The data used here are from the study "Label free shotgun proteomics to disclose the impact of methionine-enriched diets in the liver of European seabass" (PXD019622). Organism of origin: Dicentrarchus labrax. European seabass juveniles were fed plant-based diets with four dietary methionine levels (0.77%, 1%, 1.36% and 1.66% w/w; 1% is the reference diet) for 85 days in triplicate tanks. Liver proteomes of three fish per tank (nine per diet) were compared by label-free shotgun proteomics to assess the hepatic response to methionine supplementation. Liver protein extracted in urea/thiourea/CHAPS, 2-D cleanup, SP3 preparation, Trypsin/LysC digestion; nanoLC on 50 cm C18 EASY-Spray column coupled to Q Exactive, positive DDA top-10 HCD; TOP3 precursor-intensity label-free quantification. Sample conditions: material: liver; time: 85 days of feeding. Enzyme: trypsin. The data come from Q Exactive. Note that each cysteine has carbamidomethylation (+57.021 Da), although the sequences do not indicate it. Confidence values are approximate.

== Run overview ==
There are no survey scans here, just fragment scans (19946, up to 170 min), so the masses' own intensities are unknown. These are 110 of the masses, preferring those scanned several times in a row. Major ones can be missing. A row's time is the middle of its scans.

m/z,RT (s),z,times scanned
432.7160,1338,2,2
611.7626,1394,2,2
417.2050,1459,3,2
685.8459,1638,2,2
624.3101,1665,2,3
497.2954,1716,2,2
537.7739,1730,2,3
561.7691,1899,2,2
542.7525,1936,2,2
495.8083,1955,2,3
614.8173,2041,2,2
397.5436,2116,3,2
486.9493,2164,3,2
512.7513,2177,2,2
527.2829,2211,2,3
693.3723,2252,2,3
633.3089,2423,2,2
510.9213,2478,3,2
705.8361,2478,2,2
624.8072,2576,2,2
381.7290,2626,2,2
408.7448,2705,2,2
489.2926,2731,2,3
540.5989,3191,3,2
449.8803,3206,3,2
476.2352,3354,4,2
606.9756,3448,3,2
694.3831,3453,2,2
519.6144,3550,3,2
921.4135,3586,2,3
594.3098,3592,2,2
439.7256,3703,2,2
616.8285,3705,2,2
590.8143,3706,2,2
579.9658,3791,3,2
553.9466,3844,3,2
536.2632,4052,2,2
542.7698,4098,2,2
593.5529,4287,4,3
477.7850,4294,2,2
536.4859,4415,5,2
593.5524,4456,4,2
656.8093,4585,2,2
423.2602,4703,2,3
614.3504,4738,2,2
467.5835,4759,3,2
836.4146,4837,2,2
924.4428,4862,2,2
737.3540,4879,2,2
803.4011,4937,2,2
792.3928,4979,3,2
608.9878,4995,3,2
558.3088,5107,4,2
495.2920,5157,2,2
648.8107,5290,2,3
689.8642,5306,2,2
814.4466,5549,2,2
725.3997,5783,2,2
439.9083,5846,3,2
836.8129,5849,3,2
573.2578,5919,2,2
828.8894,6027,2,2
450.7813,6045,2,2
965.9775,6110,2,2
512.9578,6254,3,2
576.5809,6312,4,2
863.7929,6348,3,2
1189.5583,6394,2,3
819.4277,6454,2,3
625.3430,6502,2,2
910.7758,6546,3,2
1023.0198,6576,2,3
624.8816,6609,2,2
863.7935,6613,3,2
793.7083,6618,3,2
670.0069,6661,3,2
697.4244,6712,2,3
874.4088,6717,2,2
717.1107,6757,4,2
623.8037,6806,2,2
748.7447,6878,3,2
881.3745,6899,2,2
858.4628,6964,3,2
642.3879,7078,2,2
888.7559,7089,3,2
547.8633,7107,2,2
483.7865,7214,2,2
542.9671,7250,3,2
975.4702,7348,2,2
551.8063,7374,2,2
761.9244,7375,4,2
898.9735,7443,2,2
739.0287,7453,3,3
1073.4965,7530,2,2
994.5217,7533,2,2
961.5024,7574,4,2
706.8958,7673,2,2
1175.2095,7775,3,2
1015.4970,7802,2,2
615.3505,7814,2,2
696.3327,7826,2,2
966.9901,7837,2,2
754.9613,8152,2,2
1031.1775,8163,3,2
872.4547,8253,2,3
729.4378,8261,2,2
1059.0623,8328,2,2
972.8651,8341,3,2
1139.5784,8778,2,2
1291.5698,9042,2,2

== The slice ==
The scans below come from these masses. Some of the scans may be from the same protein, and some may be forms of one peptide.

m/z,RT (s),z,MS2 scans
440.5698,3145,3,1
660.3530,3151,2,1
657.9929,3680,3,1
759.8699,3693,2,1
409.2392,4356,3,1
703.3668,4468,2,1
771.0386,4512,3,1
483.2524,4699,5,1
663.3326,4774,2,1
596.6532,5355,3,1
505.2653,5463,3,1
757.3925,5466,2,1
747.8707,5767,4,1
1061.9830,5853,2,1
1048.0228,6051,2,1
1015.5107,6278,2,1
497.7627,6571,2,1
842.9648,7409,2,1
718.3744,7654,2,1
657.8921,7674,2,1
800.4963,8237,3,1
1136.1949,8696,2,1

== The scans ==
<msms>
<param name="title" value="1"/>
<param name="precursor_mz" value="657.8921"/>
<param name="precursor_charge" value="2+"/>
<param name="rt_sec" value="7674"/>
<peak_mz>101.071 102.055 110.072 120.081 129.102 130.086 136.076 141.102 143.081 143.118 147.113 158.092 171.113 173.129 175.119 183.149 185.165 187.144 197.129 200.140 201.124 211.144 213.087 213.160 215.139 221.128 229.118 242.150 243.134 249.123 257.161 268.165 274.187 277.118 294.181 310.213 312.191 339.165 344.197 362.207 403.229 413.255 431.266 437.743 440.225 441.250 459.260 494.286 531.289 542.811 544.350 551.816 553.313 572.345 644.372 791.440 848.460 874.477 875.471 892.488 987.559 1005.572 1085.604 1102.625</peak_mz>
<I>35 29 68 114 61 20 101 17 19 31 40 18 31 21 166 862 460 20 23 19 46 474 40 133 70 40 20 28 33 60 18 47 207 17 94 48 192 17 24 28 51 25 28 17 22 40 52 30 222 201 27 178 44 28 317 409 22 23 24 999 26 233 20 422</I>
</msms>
Ions assigned: 147.11 is y1 +K, 892.49 is y8, 1005.57 is y9 +I, 1102.63 is y10 +P, 551.82 is y10(2+), 213.16 is b2 +VL, 310.21 is b3 +P, 129.10 is y1-18, 130.09 is y1-17, 1085.60 is y10-17, 185.17 is a2, 101.07 is imm Q, 136.08 is imm Y
Ranking: {"VLPIAQAYQALK": 0.90}

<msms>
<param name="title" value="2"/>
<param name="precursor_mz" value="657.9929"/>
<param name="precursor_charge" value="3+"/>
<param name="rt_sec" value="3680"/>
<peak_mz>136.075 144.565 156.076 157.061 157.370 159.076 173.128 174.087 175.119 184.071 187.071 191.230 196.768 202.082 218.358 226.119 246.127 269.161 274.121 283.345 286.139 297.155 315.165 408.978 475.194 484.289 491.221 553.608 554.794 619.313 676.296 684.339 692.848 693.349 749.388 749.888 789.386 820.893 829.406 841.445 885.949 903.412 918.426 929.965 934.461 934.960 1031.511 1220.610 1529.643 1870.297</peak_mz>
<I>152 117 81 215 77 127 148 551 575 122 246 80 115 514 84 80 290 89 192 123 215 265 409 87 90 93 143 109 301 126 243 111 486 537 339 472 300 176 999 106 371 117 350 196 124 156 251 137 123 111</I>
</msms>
Ions assigned: 175.12 is y1 +R, 554.79 is y9(2+), 619.31 is y10(2+) +E, 692.85 is y11(2+) +F, 749.39 is y12(2+) +I, 829.41 is y13(2+) +C, 885.95 is y14(2+) +I, 202.08 is b2 +NS, 315.17 is b3 +I, 475.19 is b4 +C, 684.34 is y11-17(2+), 820.89 is y13-17(2+), 184.07 is b2-18, 297.16 is b3-18, 174.09 is a2, 226.12 is int QP, 246.13 is int IC-28, 274.12 is int IC, 693.35 is y11(2+) 13C, 749.89 is y12(2+) 13C
Ranking: {"NSICIFEHNMGQPLRR": 0.90}

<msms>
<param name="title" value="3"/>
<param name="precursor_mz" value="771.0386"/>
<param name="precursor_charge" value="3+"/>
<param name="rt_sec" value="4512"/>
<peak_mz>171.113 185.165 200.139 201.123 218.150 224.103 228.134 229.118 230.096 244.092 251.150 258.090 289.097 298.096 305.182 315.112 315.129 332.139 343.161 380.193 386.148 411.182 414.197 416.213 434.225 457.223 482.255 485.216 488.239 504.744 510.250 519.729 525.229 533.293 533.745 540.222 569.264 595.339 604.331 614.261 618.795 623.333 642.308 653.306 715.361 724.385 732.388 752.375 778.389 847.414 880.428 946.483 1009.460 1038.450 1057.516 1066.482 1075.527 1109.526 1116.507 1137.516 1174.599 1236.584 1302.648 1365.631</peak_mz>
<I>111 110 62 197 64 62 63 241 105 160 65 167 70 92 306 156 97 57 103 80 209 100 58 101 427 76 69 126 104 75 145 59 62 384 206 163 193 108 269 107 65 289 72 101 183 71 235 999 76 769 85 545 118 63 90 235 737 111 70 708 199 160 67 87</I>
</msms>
Ions assigned: 218.15 is y2 +AK, 305.18 is y3 +S, 434.23 is y4 +E, 533.29 is y5 +V, 604.33 is y6 +A, 732.39 is y7 +Q, 847.41 is y8 +D, 946.48 is y9 +V, 1075.53 is y10 +E, 1174.60 is y11 +V, 1302.65 is y13 +GA, 510.25 is b4, 623.33 is b5 +L, 752.38 is b6 +E, 1009.46 is b8 +PC, 1066.48 is b9 +G, 533.75 is b9(2+), 1137.52 is b10 +A, 569.26 is b10(2+), 1236.58 is b11 +V, 618.80 is b11(2+), 1365.63 is b12 +E, 200.14 is y2-18, 201.12 is y2-17, 416.21 is y4-18, 715.36 is y7-17, 1057.52 is y10-18, 185.17 is a2, 482.26 is a4, 595.34 is a5, 724.39 is a6, 1109.53 is a10, 171.11 is int AV, 228.13 is int GAV, 229.12 is int VE, 230.10 is int PC-28, 244.09 is int DQ, 251.15 is int HL, 258.09 is int PC, 289.10 is int CGA, 298.10 is int CH, 315.11 is int PCG, 315.13 is int DQA, 343.16 is int VDQ, 380.19 is int HLE, 386.15 is int PCGA, 411.18 is int LCH, 414.20 is int VDQA, 485.22 is int PCGAV, 540.22 is int CHLE, 614.26 is int PCGAVE
Ranking: {"VLCHLEPCGAVEVDQAVESAK": 0.99}

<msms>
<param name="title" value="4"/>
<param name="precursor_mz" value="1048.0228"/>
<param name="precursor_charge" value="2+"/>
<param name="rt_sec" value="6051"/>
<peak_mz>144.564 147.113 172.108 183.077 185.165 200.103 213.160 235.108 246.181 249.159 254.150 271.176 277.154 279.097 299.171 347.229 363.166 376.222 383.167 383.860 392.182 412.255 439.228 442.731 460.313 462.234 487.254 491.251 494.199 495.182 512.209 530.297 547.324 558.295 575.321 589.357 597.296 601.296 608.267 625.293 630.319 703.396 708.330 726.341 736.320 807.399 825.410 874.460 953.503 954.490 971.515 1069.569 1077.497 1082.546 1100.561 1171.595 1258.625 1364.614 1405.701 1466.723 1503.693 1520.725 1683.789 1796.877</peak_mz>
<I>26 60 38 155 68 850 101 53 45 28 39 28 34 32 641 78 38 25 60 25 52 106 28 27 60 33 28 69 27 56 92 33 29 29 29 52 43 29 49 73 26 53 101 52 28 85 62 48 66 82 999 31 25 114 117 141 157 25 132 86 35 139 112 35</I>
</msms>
Ions assigned: 147.11 is y1 +K, 246.18 is y2 +V, 347.23 is y3 +T, 460.31 is y4 +L, 589.36 is y5 +E, 703.40 is y6 +N, 874.46 is y8 +GN, 971.52 is y9 +P, 1100.56 is y10 +E, 1171.60 is y11 +A, 1258.63 is y12 +S, 1405.70 is y13 +F, 1520.73 is y14 +D, 1683.79 is y15 +Y, 1796.88 is y16 +L, 200.10 is b2 +AQ, 299.17 is b3 +V, 412.26 is b4 +L, 575.32 is b5 +Y, 953.50 is y9-18, 954.49 is y9-17, 1082.55 is y10-18, 1503.69 is y14-17, 183.08 is b2-17, 558.30 is b5-17, 172.11 is a2, 271.18 is a3, 547.32 is a5, 185.17 is int VL-28, 213.16 is int VL, 235.11 is int FS, 249.16 is int LY-28, 277.15 is int LY, 279.10 is int YD, 376.22 is int VLY, 383.17 is int PGNN, 392.18 is int LYD, 491.25 is int VLYD, 512.21 is int PGNNE, 625.29 is int PGNNEL
Ranking: {"AQVLYDFSAEPGNNELTVK": 0.99}

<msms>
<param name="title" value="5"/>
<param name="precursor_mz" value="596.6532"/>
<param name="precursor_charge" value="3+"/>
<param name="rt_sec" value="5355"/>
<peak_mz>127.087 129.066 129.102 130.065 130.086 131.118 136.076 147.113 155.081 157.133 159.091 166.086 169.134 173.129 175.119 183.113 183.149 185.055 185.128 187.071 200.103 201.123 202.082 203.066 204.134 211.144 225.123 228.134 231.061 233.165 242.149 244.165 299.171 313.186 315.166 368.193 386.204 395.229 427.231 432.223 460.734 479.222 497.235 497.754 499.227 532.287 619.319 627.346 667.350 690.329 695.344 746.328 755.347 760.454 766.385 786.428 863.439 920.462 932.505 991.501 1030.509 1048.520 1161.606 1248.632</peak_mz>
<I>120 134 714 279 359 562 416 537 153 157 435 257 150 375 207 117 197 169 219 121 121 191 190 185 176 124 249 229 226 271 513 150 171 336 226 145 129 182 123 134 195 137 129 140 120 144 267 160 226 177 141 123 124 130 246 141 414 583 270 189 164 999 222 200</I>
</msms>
Ions assigned: 147.11 is y1 +K, 395.23 is y3 +TF, 532.29 is y4 +H, 619.32 is y5 +S, 766.39 is y6 +F, 863.44 is y7 +P, 432.22 is y7(2+), 920.46 is y8 +G, 460.73 is y8(2+), 991.50 is y9 +A, 1048.52 is y10 +G, 1161.61 is y11 +L, 1248.63 is y12 +S, 242.15 is b2 +IQ, 313.19 is b3 +A, 627.35 is b6 +LNS, 129.10 is y1-18, 130.09 is y1-17, 1030.51 is y10-18, 225.12 is b2-17, 299.17 is int ALN, 315.17 is int LNS, 386.20 is int ALNS, 427.23 is int QALN
Ranking: {"IQALNSLGAGPFSHTFK": 0.99}

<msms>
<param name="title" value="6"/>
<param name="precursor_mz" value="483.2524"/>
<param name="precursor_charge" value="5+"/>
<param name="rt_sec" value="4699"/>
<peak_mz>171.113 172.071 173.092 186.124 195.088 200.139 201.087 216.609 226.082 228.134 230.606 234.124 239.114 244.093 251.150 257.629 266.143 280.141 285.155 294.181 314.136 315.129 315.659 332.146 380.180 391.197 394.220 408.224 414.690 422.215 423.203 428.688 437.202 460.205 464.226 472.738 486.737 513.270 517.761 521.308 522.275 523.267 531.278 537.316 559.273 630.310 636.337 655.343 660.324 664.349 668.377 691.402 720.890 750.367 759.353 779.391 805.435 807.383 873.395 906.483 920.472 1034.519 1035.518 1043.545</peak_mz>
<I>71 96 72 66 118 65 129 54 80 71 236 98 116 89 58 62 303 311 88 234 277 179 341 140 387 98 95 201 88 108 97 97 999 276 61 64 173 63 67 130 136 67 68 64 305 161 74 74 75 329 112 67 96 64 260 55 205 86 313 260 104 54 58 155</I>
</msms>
Ions assigned: 294.18 is y2 +FK, 408.22 is y3 +N, 521.31 is y4 +I, 668.38 is y5 +F, 805.44 is y6 +H, 906.48 is y7 +T, 1043.55 is y8 +H, 522.28 is y8(2+), 664.35 is y11(2+) +GNI, 720.89 is y12(2+) +L, 195.09 is b2 +HG, 332.15 is b3 +H, 460.21 is b4 +Q, 230.61 is b4(2+), 559.27 is b5 +V, 280.14 is b5(2+), 630.31 is b6 +A, 315.66 is b6(2+), 759.35 is b7 +E, 380.18 is b7(2+), 873.40 is b8 +N, 437.20 is b8(2+), 486.74 is b9(2+) +V, 391.20 is y3-17, 513.27 is y8-18(2+), 655.34 is y11-18(2+), 314.14 is b3-18, 428.69 is b8-17(2+), 531.28 is a5, 171.11 is int VA, 172.07 is int GN, 173.09 is int AE-28, 200.14 is int QV-28, 201.09 is int AE, 226.08 is int EN-18, 228.13 is int QV, 239.11 is int HT, 244.09 is int EN, 251.15 is int IH, 285.16 is int LGN, 315.13 is int AEN, 422.22 is int GHQV
Ranking: {"HGHQVAENVLGNIHTHFINFK": 0.99}

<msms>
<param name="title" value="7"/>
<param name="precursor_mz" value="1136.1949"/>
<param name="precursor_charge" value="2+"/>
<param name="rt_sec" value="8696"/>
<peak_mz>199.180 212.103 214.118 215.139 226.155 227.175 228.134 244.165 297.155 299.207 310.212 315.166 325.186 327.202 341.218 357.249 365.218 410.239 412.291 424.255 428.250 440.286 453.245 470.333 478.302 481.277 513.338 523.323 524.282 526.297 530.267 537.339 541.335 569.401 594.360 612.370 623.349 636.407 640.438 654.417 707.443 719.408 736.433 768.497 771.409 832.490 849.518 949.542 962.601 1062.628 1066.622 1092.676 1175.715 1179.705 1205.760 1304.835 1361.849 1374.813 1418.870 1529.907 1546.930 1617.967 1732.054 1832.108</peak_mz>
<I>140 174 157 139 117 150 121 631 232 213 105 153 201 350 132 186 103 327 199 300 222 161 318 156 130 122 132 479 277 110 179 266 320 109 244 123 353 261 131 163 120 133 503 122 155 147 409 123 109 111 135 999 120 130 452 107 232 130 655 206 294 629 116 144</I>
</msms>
Ions assigned: 244.17 is y2 +PK, 357.25 is y3 +L, 470.33 is y4 +L, 569.40 is y5 +V, 640.44 is y6 +A, 768.50 is y7 +Q, 1092.68 is y10 +PNI, 1205.76 is y11 +L, 1304.84 is y12 +V, 1361.85 is y13 +G, 1418.87 is y14 +G, 1546.93 is y15 +Q, 1617.97 is y16 +A, 1832.11 is y18 +TI, 227.18 is b2 +LL, 341.22 is b4 +GG, 440.29 is b5 +V, 541.34 is b6 +T, 654.42 is b7 +I, 1066.62 is b12, 1179.71 is b13 +L, 226.16 is y2-18, 1529.91 is y15-17, 523.32 is b6-18, 636.41 is b7-18, 707.44 is b8-18, 949.54 is b11-18, 199.18 is a2, 412.29 is a5, 513.34 is a6, 212.10 is int PN, 214.12 is int GGV, 215.14 is int TI, 228.13 is int NI, 310.21 is int VLP, 315.17 is int GGVT, 325.19 is int LPN, 327.20 is int LGGV, 424.26 is int VLPN, 453.25 is int PNIQ, 524.28 is int PNIQA, 623.35 is int PNIQAV
Ranking: {"LLGGVTIAQGGVLPNIQAVLLPK": 0.99}

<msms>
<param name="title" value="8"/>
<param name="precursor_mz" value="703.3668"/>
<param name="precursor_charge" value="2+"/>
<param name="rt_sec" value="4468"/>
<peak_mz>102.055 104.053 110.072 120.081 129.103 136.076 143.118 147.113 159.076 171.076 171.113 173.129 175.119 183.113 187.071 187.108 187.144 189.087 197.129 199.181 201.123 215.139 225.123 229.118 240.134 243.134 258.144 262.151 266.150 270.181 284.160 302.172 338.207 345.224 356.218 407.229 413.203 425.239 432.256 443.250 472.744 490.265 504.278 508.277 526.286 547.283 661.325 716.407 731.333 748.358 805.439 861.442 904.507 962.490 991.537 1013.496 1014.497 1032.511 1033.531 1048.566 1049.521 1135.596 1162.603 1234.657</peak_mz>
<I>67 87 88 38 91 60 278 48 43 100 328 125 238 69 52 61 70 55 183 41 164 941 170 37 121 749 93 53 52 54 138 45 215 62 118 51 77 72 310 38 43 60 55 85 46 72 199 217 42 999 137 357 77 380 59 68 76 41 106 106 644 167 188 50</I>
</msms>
Ions assigned: 175.12 is y1 +R, 345.22 is y3 +AV, 432.26 is y4 +S, 547.28 is y5 +D, 661.33 is y6 +N, 748.36 is y7 +S, 861.44 is y8 +L, 962.49 is y9 +T, 1049.52 is y10 +S, 1162.60 is y11 +L, 243.13 is b2 +EL, 356.22 is b3 +L, 443.25 is b4 +S, 731.33 is y7-17, 472.74 is y9-18(2+), 225.12 is b2-18, 338.21 is b3-18, 425.24 is b4-18, 526.29 is b5-18, 102.06 is a1, 215.14 is a2, 143.12 is int AV-28, 159.08 is int SA, 171.08 is int ST-18, 171.11 is int AV, 173.13 is int LS-28, 183.11 is int LS-18, 189.09 is int ST, 201.12 is int LS, 240.13 is int SAV-18, 258.14 is int SAV, 284.16 is int LST-18, 302.17 is int LST
Ranking: {"ELLSTLSNDSAVR with an M+1 precursor": 0.90}

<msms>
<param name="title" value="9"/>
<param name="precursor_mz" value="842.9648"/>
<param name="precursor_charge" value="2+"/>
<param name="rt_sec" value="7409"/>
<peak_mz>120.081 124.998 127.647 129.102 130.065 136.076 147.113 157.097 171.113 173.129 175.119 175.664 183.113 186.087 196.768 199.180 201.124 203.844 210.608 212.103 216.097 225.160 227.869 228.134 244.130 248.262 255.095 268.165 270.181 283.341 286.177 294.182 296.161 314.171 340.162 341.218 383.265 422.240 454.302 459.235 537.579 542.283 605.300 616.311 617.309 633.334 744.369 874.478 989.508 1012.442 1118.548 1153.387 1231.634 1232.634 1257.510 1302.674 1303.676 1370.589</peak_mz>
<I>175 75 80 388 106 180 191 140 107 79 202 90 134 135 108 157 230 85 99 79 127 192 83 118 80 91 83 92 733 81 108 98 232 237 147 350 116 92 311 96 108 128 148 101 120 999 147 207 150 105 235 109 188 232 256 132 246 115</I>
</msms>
Ions assigned: 147.11 is y1 +K, 294.18 is y2 +F, 422.24 is y3 +Q, 633.33 is y5 +PN, 874.48 is y7 +LQ, 989.51 is y8 +D, 1118.55 is y9 +E, 1231.63 is y10 +I, 1302.67 is y11 +A, 157.10 is b2 +GV, 270.18 is b3 +L, 383.27 is b4 +I, 454.30 is b5 +A, 744.37 is y6-17, 129.10 is a2, 212.10 is int PN, 296.16 is int AIE-18, 314.17 is int AIE, 340.16 is int QPN, 120.08 is imm F, 1232.63 is y10 13C
Ranking: {"GVLIAIEDLQPNQFK": 0.99}

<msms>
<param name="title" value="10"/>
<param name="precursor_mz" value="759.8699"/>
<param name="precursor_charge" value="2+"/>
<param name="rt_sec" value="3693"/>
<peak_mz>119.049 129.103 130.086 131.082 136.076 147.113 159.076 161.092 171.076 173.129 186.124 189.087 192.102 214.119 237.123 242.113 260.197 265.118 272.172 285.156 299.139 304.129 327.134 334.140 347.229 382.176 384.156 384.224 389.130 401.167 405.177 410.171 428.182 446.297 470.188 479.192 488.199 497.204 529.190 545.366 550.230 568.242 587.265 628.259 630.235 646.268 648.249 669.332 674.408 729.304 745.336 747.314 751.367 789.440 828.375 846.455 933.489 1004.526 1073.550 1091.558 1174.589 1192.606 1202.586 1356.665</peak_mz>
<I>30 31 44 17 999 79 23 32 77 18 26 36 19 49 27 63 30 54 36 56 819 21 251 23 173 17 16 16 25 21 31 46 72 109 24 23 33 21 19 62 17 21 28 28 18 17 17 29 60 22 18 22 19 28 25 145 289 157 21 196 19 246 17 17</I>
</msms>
Ions assigned: 147.11 is y1 +K, 260.20 is y2 +L, 347.23 is y3 +S, 446.30 is y4 +V, 545.37 is y5 +V, 674.41 is y6 +E, 789.44 is y7 +D, 846.46 is y8 +G, 933.49 is y9 +S, 1004.53 is y10 +A, 1091.56 is y11 +S, 1192.61 is y12 +T, 327.13 is b2 +YY, 428.18 is b3 +T, 129.10 is y1-18, 130.09 is y1-17, 1073.55 is y11-18, 1174.59 is y12-18, 669.33 is y13-18(2+), 410.17 is b3-18, 497.20 is b4-18, 568.24 is b5-18, 299.14 is a2, 131.08 is int SA-28, 159.08 is int SA, 161.09 is int TS-28, 171.08 is int TS-18, 189.09 is int TS, 237.12 is int YT-28, 265.12 is int YT, 389.13 is int SGDE, 401.17 is int GDEV, 136.08 is imm Y
Ranking: {"YYTSASGDEVVSLK": 0.99}

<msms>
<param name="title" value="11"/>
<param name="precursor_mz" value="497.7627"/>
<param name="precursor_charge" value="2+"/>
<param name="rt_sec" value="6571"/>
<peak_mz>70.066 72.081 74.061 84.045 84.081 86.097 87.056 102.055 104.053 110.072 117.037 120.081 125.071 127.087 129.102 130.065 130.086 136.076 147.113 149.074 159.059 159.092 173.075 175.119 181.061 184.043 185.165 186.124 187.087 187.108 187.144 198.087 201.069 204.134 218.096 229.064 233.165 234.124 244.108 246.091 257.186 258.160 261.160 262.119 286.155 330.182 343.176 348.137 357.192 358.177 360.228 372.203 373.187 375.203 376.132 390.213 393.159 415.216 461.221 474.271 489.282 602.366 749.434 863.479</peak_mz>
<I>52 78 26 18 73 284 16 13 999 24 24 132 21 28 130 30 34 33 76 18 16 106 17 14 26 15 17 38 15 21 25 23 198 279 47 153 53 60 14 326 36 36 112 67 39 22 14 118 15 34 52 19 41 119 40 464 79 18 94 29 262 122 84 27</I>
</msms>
Ions assigned: 147.11 is y1 +K, 204.13 is y2 +G, 390.21 is y3 +W, 489.28 is y4 +V, 602.37 is y5 +L, 749.43 is y6 +F, 863.48 is y7 +N, 246.09 is b2 +MN, 393.16 is b3 +F, 129.10 is y1-18, 130.09 is y1-17, 186.12 is y2-18, 187.11 is y2-17, 372.20 is y3-18, 373.19 is y3-17, 229.06 is b2-17, 376.13 is b3-17, 218.10 is a2, 233.17 is int FL-28, 234.12 is int NF-28, 244.11 is int WG, 258.16 is int VW-28, 261.16 is int FL, 262.12 is int NF, 286.16 is int VW, 343.18 is int VWG, 360.23 is int FLV, 375.20 is int NFL, 474.27 is int NFLV, 72.08 is imm V, 84.08 is imm K-17, 86.10 is imm L/I, 87.06 is imm N, 104.05 is imm M, 120.08 is imm F, 159.09 is imm W
Ranking: {"MNFLVWGK": 0.99}

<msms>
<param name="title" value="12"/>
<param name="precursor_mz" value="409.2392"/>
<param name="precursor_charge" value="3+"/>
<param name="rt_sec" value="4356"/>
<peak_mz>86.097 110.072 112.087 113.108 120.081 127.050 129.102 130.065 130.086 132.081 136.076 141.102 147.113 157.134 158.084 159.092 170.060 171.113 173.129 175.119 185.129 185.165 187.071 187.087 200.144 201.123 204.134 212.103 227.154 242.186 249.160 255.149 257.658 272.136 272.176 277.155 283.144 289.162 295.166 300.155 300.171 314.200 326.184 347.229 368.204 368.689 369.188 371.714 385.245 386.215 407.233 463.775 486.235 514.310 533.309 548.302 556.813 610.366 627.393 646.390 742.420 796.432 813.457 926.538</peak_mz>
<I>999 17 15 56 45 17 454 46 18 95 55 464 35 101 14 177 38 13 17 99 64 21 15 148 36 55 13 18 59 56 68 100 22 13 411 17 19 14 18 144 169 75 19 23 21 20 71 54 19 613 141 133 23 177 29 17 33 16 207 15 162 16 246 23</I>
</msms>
Ions assigned: 175.12 is y1 +R, 289.16 is y2 +N, 386.22 is y3 +P, 514.31 is y4 +K, 257.66 is y4(2+), 627.39 is y5 +L, 314.20 is y5(2+), 742.42 is y6 +D, 371.71 is y6(2+), 813.46 is y7 +A, 407.23 is y7(2+), 926.54 is y8 +I, 463.78 is y8(2+), 556.81 is y9(2+) +W, 300.17 is b2 +LW, 272.14 is y2-17, 368.20 is y3-18, 369.19 is y3-17, 610.37 is y5-17, 796.43 is y7-17, 548.30 is y9-17(2+), 272.18 is a2, 157.13 is int IA-28, 185.13 is int IA, 187.07 is int AD, 212.10 is int PN, 242.19 is int LK, 300.16 is int IAD, 486.24 is int WIAD, 86.10 is imm L/I, 112.09 is imm R-17, 159.09 is imm W
Ranking: {"LWIADLKPNR": 0.99}

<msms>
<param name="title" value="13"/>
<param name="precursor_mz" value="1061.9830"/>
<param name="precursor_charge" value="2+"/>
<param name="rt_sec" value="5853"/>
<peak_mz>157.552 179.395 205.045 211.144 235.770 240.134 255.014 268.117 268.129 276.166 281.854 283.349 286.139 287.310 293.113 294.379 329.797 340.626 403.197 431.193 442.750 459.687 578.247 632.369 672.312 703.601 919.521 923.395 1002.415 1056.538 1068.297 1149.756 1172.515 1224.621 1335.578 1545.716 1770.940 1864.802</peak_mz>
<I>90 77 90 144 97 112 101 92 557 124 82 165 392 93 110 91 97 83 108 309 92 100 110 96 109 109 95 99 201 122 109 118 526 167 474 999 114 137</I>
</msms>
Ions assigned: 276.17 is y2 +TR, 1002.42 is y8, 1172.52 is y10 +GL, 1335.58 is y11 +Y, 1545.72 is y13 +PI, 286.14 is b3 +[+42.0106]-AAT, 578.25 is b5 +YE, 268.13 is b3-18, 431.19 is b4-18, 211.14 is int PI, 293.11 is int YE
Ranking: {"[+42.0106]-AATYEPIYGLSEDEHETR": 0.90}

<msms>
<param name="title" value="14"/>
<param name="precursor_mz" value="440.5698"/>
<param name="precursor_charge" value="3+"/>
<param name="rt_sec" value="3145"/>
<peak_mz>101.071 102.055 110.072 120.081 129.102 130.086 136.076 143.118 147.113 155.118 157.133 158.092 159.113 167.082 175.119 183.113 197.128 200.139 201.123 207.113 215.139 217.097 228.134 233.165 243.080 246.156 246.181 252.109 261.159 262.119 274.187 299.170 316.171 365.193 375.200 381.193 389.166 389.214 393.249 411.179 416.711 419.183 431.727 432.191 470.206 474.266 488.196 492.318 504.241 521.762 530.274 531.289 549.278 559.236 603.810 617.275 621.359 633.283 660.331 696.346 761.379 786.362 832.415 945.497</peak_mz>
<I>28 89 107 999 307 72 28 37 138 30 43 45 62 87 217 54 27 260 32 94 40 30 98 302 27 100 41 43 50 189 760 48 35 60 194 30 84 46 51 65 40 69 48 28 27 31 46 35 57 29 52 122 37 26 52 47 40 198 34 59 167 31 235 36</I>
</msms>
Ions assigned: 175.12 is y1 +R, 274.19 is y2 +V, 389.21 is y3 +D, 504.24 is y4 +D, 633.28 is y5 +E, 761.38 is y6 +K, 381.19 is y6(2+), 832.42 is y7 +A, 416.71 is y7(2+), 945.50 is y8 +L, 530.27 is y9(2+) +N, 603.81 is y10(2+) +F, 261.16 is b2 +LF, 375.20 is b3 +N, 158.09 is y1-17, 521.76 is y9-17(2+), 233.17 is a2, 200.14 is int AK, 262.12 is int FN, 299.17 is int NLA, 488.20 is int KEDD, 102.06 is imm E, 120.08 is imm F
Ranking: {"LFNLAKEDDVR": 0.99}
Probably mixed in: LNHFFEGVEAR, charge 3, m/z 440.22; its peaks: 228.13 is b2, 246.16 is y2, 365.19 is b3, 474.27 is y4, 531.29 is y5, 660.33 is y6

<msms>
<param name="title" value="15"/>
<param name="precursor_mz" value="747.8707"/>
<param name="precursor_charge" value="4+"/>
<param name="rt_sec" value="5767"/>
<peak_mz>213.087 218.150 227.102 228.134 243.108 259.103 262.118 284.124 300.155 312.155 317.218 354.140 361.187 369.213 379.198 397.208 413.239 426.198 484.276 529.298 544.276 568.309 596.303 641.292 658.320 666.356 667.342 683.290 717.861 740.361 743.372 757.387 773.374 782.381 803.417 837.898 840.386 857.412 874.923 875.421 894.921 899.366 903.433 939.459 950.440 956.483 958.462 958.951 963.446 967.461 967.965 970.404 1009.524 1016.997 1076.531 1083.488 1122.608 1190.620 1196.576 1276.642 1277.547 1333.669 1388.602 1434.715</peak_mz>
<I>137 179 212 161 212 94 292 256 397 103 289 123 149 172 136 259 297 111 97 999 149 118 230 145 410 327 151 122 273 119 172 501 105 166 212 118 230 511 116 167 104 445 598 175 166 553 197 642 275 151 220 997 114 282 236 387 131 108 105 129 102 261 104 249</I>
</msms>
Ions assigned: 218.15 is y2 +AK, 317.22 is y3 +V, 529.30 is y5 +PD, 666.36 is y6 +H, 803.42 is y7 +H, 963.45 is y8 +C, 1076.53 is y9 +L, 397.21 is y10(3+) +L, 1276.64 is y11 +S, 1333.67 is y12 +G, 667.34 is y12(2+), 1434.72 is y13 +T, 717.86 is y13(2+), 782.38 is y14(2+) +E, 874.92 is y16(2+) +GQ, 903.43 is y17(2+) +G, 967.46 is y18(2+) +Q, 1017.00 is y19(2+) +V, 426.20 is b5, 596.30 is b7 +GL, 743.37 is b8 +F, 857.41 is b9 +N, 956.48 is b10 +V, 773.37 is y14-18(2+), 837.90 is y15-17(2+), 894.92 is y17-17(2+), 958.46 is y18-18(2+), 958.95 is y18-17(2+), 840.39 is b9-17, 939.46 is b10-17, 568.31 is a7, 213.09 is int PD, 227.10 is int PE, 228.13 is int VQ, 243.11 is int QGG, 262.12 is int FN, 284.12 is int PEG, 312.16 is int PDV, 361.19 is int FNV, 544.28 is int PEGLF, 658.32 is int PEGLFN, 875.42 is y16(2+) 13C, 967.97 is y18(2+) 13C
Ranking: {"AGAPEGLFNVVQGGQETGSLLCHHPDVAK": 0.99}
Probably mixed in: GLELIASENFCSR, charge 2, m/z 748.36; its peaks: 300.16 is b3, 413.24 is b4, 683.29 is y5, 899.37 is y7, 970.40 is y8, 1083.49 is y9, 1196.58 is y10

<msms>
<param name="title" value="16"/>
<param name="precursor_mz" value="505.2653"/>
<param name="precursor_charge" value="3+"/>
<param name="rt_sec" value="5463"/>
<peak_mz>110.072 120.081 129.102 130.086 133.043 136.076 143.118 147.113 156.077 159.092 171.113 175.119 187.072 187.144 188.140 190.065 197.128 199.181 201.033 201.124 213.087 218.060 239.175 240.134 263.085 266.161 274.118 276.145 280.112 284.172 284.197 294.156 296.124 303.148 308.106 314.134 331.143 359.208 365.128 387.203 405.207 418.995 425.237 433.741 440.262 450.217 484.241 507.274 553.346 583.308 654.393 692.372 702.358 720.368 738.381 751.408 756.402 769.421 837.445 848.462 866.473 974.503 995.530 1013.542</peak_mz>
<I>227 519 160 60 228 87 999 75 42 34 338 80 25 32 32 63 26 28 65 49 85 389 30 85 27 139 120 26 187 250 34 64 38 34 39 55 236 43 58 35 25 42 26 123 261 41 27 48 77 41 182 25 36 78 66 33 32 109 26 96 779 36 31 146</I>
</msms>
Ions assigned: 147.11 is y1 +K, 284.17 is y2 +H, 440.26 is y4 +GV, 553.35 is y5 +I, 654.39 is y6 +T, 769.42 is y7 +D, 866.47 is y8 +P, 433.74 is y8(2+), 1013.54 is y9 +F, 507.27 is y9(2+), 171.11 is b2 +GL, 284.20 is b3 +L, 129.10 is y1-18, 130.09 is y1-17, 266.16 is y2-18, 751.41 is y7-18, 848.46 is y8-18, 995.53 is y9-18, 720.37 is y13-17(2+), 143.12 is a2, 190.07 is int GC-28, 213.09 is int PD, 218.06 is int GC, 280.11 is int CF-28, 294.16 is int GVH, 296.12 is int PDT-18, 308.11 is int CF, 314.13 is int PDT, 331.14 is int LGC, 365.13 is int GCF, 484.24 is int PDTIG, 583.31 is int PDTIGV, 110.07 is imm H, 120.08 is imm F, 133.04 is imm C(cam)
Ranking: {"GLLGCFPDTIGVHK": 0.99}

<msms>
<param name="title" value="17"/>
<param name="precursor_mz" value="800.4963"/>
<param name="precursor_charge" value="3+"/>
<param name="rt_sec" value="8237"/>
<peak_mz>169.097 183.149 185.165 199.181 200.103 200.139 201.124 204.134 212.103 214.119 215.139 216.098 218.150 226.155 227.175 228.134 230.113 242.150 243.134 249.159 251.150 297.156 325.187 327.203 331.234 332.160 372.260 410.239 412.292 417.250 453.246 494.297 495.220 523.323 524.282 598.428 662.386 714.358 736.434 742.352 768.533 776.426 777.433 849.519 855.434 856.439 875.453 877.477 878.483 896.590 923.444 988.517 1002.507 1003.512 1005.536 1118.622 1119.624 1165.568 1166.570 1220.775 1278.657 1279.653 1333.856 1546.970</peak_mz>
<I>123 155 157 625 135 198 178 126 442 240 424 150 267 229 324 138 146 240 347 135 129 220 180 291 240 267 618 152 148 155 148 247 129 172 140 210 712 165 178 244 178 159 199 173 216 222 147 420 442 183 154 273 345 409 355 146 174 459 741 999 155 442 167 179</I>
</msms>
Relative to scan 7, the neutral mass is about 128.09 Da heavier. Shared peaks include that scan's b2. Moved by the same mass: scan 7's y2 to 372.26 (y3 here), y4 to 598.43 (y5 here), y6 to 768.53 (y7 here), y7 to 896.59 (y8 here), y10 to 1220.78 (y11 here).
Ions assigned: 372.26 is y3 +PKK, 598.43 is y5 +LL, 768.53 is y7 +AV, 896.59 is y8 +Q, 1220.78 is y11 +PNI, 1333.86 is y12 +L, 1546.97 is y15 +GGV, 227.18 is b2 +LL, 523.32 is b6-18, 199.18 is a2, 214.12 is int GGV, 228.13 is int LGG, 325.19 is int LPN, 327.20 is int LGGV, 453.25 is int PNIQ, 524.28 is int PNIQA
Ranking: {"LLGGVTIAQGGVLPNIQAVLLPKK": 0.90}

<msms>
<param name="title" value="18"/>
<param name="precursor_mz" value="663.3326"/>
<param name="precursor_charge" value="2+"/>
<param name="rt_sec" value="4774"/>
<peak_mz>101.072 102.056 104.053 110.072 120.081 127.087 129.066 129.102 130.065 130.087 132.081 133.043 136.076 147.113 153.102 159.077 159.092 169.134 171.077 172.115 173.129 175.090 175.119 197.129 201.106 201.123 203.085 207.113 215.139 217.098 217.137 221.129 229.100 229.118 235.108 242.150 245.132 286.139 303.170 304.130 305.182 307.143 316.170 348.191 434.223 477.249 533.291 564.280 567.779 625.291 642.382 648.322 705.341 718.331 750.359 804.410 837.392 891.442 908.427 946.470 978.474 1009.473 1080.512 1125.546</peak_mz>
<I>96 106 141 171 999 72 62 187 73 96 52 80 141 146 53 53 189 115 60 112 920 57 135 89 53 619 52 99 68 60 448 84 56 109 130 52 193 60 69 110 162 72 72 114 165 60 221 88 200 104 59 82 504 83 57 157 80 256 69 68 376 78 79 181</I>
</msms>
Ions assigned: 147.11 is y1 +K, 305.18 is y3 +SA, 434.22 is y4 +E, 533.29 is y5 +V, 648.32 is y6 +D, 705.34 is y7 +G, 804.41 is y8 +V, 891.44 is y9 +S, 978.47 is y10 +S, 1125.55 is y11 +F, 201.12 is b2 +SL, 348.19 is b3 +F, 129.10 is y1-18, 130.09 is y1-17, 173.13 is a2, 159.08 is int SA, 207.11 is int FS-28, 217.10 is int FS-18, 229.12 is int VE, 235.11 is int FS, 102.06 is imm E, 120.08 is imm F
Ranking: {"SLFSSVGDVESAK": 0.99}

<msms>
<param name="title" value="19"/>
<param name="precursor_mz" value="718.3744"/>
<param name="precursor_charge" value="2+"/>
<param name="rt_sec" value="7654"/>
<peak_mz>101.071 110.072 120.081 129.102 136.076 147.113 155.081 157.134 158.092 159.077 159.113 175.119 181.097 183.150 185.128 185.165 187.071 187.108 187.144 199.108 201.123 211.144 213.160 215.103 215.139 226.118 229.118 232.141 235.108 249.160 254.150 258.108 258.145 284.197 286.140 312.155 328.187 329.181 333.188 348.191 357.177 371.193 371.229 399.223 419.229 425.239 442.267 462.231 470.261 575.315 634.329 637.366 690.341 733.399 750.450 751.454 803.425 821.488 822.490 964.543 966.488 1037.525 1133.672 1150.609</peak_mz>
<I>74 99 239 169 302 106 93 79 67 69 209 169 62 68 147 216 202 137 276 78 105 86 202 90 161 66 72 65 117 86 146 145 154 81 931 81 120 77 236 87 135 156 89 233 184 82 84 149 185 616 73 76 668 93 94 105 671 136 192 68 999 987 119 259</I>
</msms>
Ions assigned: 175.12 is y1 +R, 232.14 is y2 +G, 333.19 is y3 +T, 462.23 is y4 +E, 575.32 is y5 +L, 690.34 is y6 +D, 803.43 is y7 +L, 966.49 is y8 +Y, 1037.53 is y9 +A, 1150.61 is y10 +L, 187.07 is b2 +AD, 286.14 is b3 +V, 399.22 is b4 +L, 470.26 is b5 +A, 158.09 is y1-17, 159.08 is a2, 258.15 is a3, 371.23 is a4, 442.27 is a5, 157.13 is int LA-28, 185.13 is int LA, 185.17 is int VL-28, 187.11 is int DV-28, 201.12 is int LD-28, 213.16 is int VL, 215.10 is int DV, 229.12 is int LD, 235.11 is int AY, 284.20 is int VLA, 328.19 is int DVL, 348.19 is int LAY, 136.08 is imm Y
Ranking: {"ADVLAYLDLETGR": 0.99}

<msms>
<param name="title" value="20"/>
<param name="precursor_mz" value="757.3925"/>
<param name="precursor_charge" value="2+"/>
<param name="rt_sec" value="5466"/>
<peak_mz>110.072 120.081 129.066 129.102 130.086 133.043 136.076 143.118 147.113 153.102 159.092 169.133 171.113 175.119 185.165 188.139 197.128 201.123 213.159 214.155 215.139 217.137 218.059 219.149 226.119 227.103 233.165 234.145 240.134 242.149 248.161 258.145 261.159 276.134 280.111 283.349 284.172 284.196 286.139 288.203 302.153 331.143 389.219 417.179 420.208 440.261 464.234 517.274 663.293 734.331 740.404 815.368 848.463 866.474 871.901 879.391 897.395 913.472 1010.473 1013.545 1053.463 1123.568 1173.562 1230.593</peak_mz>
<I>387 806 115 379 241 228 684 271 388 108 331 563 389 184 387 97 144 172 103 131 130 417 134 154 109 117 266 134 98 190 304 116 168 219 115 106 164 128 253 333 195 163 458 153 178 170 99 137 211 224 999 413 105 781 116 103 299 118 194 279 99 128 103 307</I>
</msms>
Same neutral mass as scan 16, at another charge and at about the same time. The peaks in common include scan 16's b2, b3, y1, y2, y4, y8 and y9.
Ions assigned: 147.11 is y1 +K, 284.17 is y2 +H, 440.26 is y4 +GV, 866.47 is y8, 1013.55 is y9 +F, 1173.56 is y10 +C, 1230.59 is y11 +G, 171.11 is b2 +GL, 284.20 is b3 +L, 129.10 is y1-18, 130.09 is y1-17, 848.46 is y8-18, 153.10 is b2-18, 143.12 is a2, 331.14 is int LGC, 110.07 is imm H, 120.08 is imm F, 133.04 is imm C(cam)
Ranking: {"GLLGCFPDTIGVHK": 0.99}
Probably mixed in: IMGLDLPDGGHLTHGYMTDTK, charge 3, m/z 758.03; its peaks: 248.16 is y2, 302.15 is b3, 464.23 is y4, 740.40 is b7, 1053.46 is y9

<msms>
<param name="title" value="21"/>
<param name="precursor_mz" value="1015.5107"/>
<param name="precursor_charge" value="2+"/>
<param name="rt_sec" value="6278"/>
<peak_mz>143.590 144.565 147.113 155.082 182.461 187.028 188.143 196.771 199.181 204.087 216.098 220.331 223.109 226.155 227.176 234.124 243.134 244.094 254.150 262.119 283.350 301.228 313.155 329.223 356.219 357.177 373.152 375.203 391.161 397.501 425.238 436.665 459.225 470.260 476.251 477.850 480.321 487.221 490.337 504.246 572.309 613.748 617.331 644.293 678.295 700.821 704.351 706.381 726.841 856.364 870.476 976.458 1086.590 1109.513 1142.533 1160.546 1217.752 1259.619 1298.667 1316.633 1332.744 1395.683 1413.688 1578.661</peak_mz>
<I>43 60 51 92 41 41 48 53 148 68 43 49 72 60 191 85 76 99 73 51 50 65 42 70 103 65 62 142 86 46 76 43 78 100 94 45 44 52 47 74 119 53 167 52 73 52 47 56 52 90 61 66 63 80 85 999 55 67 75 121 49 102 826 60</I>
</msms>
Ions assigned: 147.11 is y1 +K, 678.30 is y6, 976.46 is y9 +GIQ, 1160.55 is y11 +PS, 1259.62 is y12 +V, 1316.63 is y13 +G, 1413.69 is y14 +P, 227.18 is b2 +LL, 356.22 is b3 +E, 470.26 is b4 +N, 617.33 is b5 +F, 870.48 is b8 +PGV, 1142.53 is y11-18, 1395.68 is y14-18, 199.18 is a2, 155.08 is int PG, 216.10 is int EN-28, 234.12 is int NF-28, 243.13 is int LE, 244.09 is int EN, 254.15 is int PGV, 262.12 is int NF, 357.18 is int LEN, 373.15 is int ENF-18, 391.16 is int ENF, 504.25 is int LENF
Ranking: {"LLENFPGVPSGIQEEN[+0.9840]GTK": 0.85}

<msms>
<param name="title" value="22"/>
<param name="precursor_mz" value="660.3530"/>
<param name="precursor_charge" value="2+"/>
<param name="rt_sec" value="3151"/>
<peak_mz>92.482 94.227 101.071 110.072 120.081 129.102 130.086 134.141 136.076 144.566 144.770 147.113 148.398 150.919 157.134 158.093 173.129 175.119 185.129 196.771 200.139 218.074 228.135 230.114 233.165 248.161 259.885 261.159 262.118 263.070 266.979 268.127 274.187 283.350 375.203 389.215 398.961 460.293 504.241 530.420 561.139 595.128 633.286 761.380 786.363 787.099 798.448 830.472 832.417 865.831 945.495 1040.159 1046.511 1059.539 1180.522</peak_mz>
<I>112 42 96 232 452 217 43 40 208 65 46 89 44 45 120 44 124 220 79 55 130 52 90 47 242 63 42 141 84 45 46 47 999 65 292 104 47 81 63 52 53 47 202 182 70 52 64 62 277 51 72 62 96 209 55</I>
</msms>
The same neutral mass as scan 14, at another charge and at about the same time. Shared peaks include scan 14's y1, y2, y3, y4, y5, y6, y7 and y8.
Ions assigned: 175.12 is y1 +R, 274.19 is y2 +V, 389.22 is y3 +D, 504.24 is y4 +D, 633.29 is y5 +E, 761.38 is y6 +K, 832.42 is y7 +A, 945.50 is y8 +L, 1059.54 is y9 +N, 261.16 is b2 +LF, 375.20 is b3 +N, 1046.51 is b9, 158.09 is y1-17, 798.45 is b7-18, 233.17 is a2, 157.13 is int LA-28, 185.13 is int LA, 200.14 is int AK, 228.14 is int NL, 262.12 is int FN, 120.08 is imm F
Ranking: {"LFNLAKEDDVR": 0.99}

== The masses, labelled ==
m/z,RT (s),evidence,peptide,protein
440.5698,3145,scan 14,LFNLAKEDDVR,rps6
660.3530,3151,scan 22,LFNLAKEDDVR,rps6
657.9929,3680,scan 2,NSICIFEHNMGQPLRR,aoc2
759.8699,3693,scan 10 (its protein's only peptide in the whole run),YYTSASGDEVVSLK,hsp90aa1.2 (rests on one peptide)
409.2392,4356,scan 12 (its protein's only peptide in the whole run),LWIADLKPNR,Beta-2-glycoprotein 1 (A0A8C4HII0) (rests on one peptide)
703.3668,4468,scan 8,ELLSTLSNDSAVR with an M+1 precursor,echdc2
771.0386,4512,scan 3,VLCHLEPCGAVEVDQAVESAK,"Aldehyde dehydrogenase 9 family, member A1b (A0A8P4KI66)"
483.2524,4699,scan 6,HGHQVAENVLGNIHTHFINFK,aoc2
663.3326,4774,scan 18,SLFSSVGDVESAK,ELAV-like protein (A0A8P4GFI3)
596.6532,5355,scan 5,IQALNSLGAGPFSHTFK,Fibronectin type-III domain-containing protein 3A (A0A8C4INW9)
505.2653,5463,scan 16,GLLGCFPDTIGVHK,snx9b
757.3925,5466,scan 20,GLLGCFPDTIGVHK,snx9b
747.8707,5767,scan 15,AGAPEGLFNVVQGGQETGSLLCHHPDVAK,"Aldehyde dehydrogenase 9 family, member A1b (A0A8P4KI66)"
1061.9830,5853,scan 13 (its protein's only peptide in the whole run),[+42.0106]-AATYEPIYGLSEDEHETR,nedd4l (rests on one peptide)
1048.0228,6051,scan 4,AQVLYDFSAEPGNNELTVK,snx9b
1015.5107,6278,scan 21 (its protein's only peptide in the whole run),LLENFPGVPSGIQEEN[+0.9840]GTK,dihydrofolate reductase (A0A8C4I103) (rests on one peptide)
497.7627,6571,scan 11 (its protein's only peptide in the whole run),MNFLVWGK,dihydrofolate reductase (A0A8C4I103) (rests on one peptide)
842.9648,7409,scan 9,GVLIAIEDLQPNQFK,iqgap1
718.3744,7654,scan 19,ADVLAYLDLETGR,aoc2
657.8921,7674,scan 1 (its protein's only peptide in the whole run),VLPIAQAYQALK,Tripartite motif containing 46a (A0A8P4KFL1) (rests on one peptide)
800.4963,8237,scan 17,LLGGVTIAQGGVLPNIQAVLLPKK,Histone H2B (A0A8P4GPI9)
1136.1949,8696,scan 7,LLGGVTIAQGGVLPNIQAVLLPK,Histone H2B (A0A8P4GPI9)

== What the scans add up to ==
- Scans 2, 6 and 19: 3 peptides of Amine oxidase (aoc2, A0A8C4DNA7). These scans cover residues 100-112, 414-429 and 494-514 of its 754 residues.
- Scans 3 and 15: 2 peptides of Aldehyde dehydrogenase 9 family, member A1b (A0A8P4KI66). These scans cover residues 62-82 and 251-279 of its 546 residues.
- Scans 4, 16 and 20: 2 peptides of Sorting nexin (snx9b, A0A8C4GTW9). These scans cover residues 5-23 and 532-545 of its 629 residues.
- Scans 7 and 17: 2 peptides of Histone H2B (A0A8P4GPI9). These scans cover residues 215-238 of its 246 residues.
- Scans 11 and 21: 2 peptides of dihydrofolate reductase (LOC127353088, A0A8C4I103). These scans cover residues 60-67 and 171-189 of its 203 residues.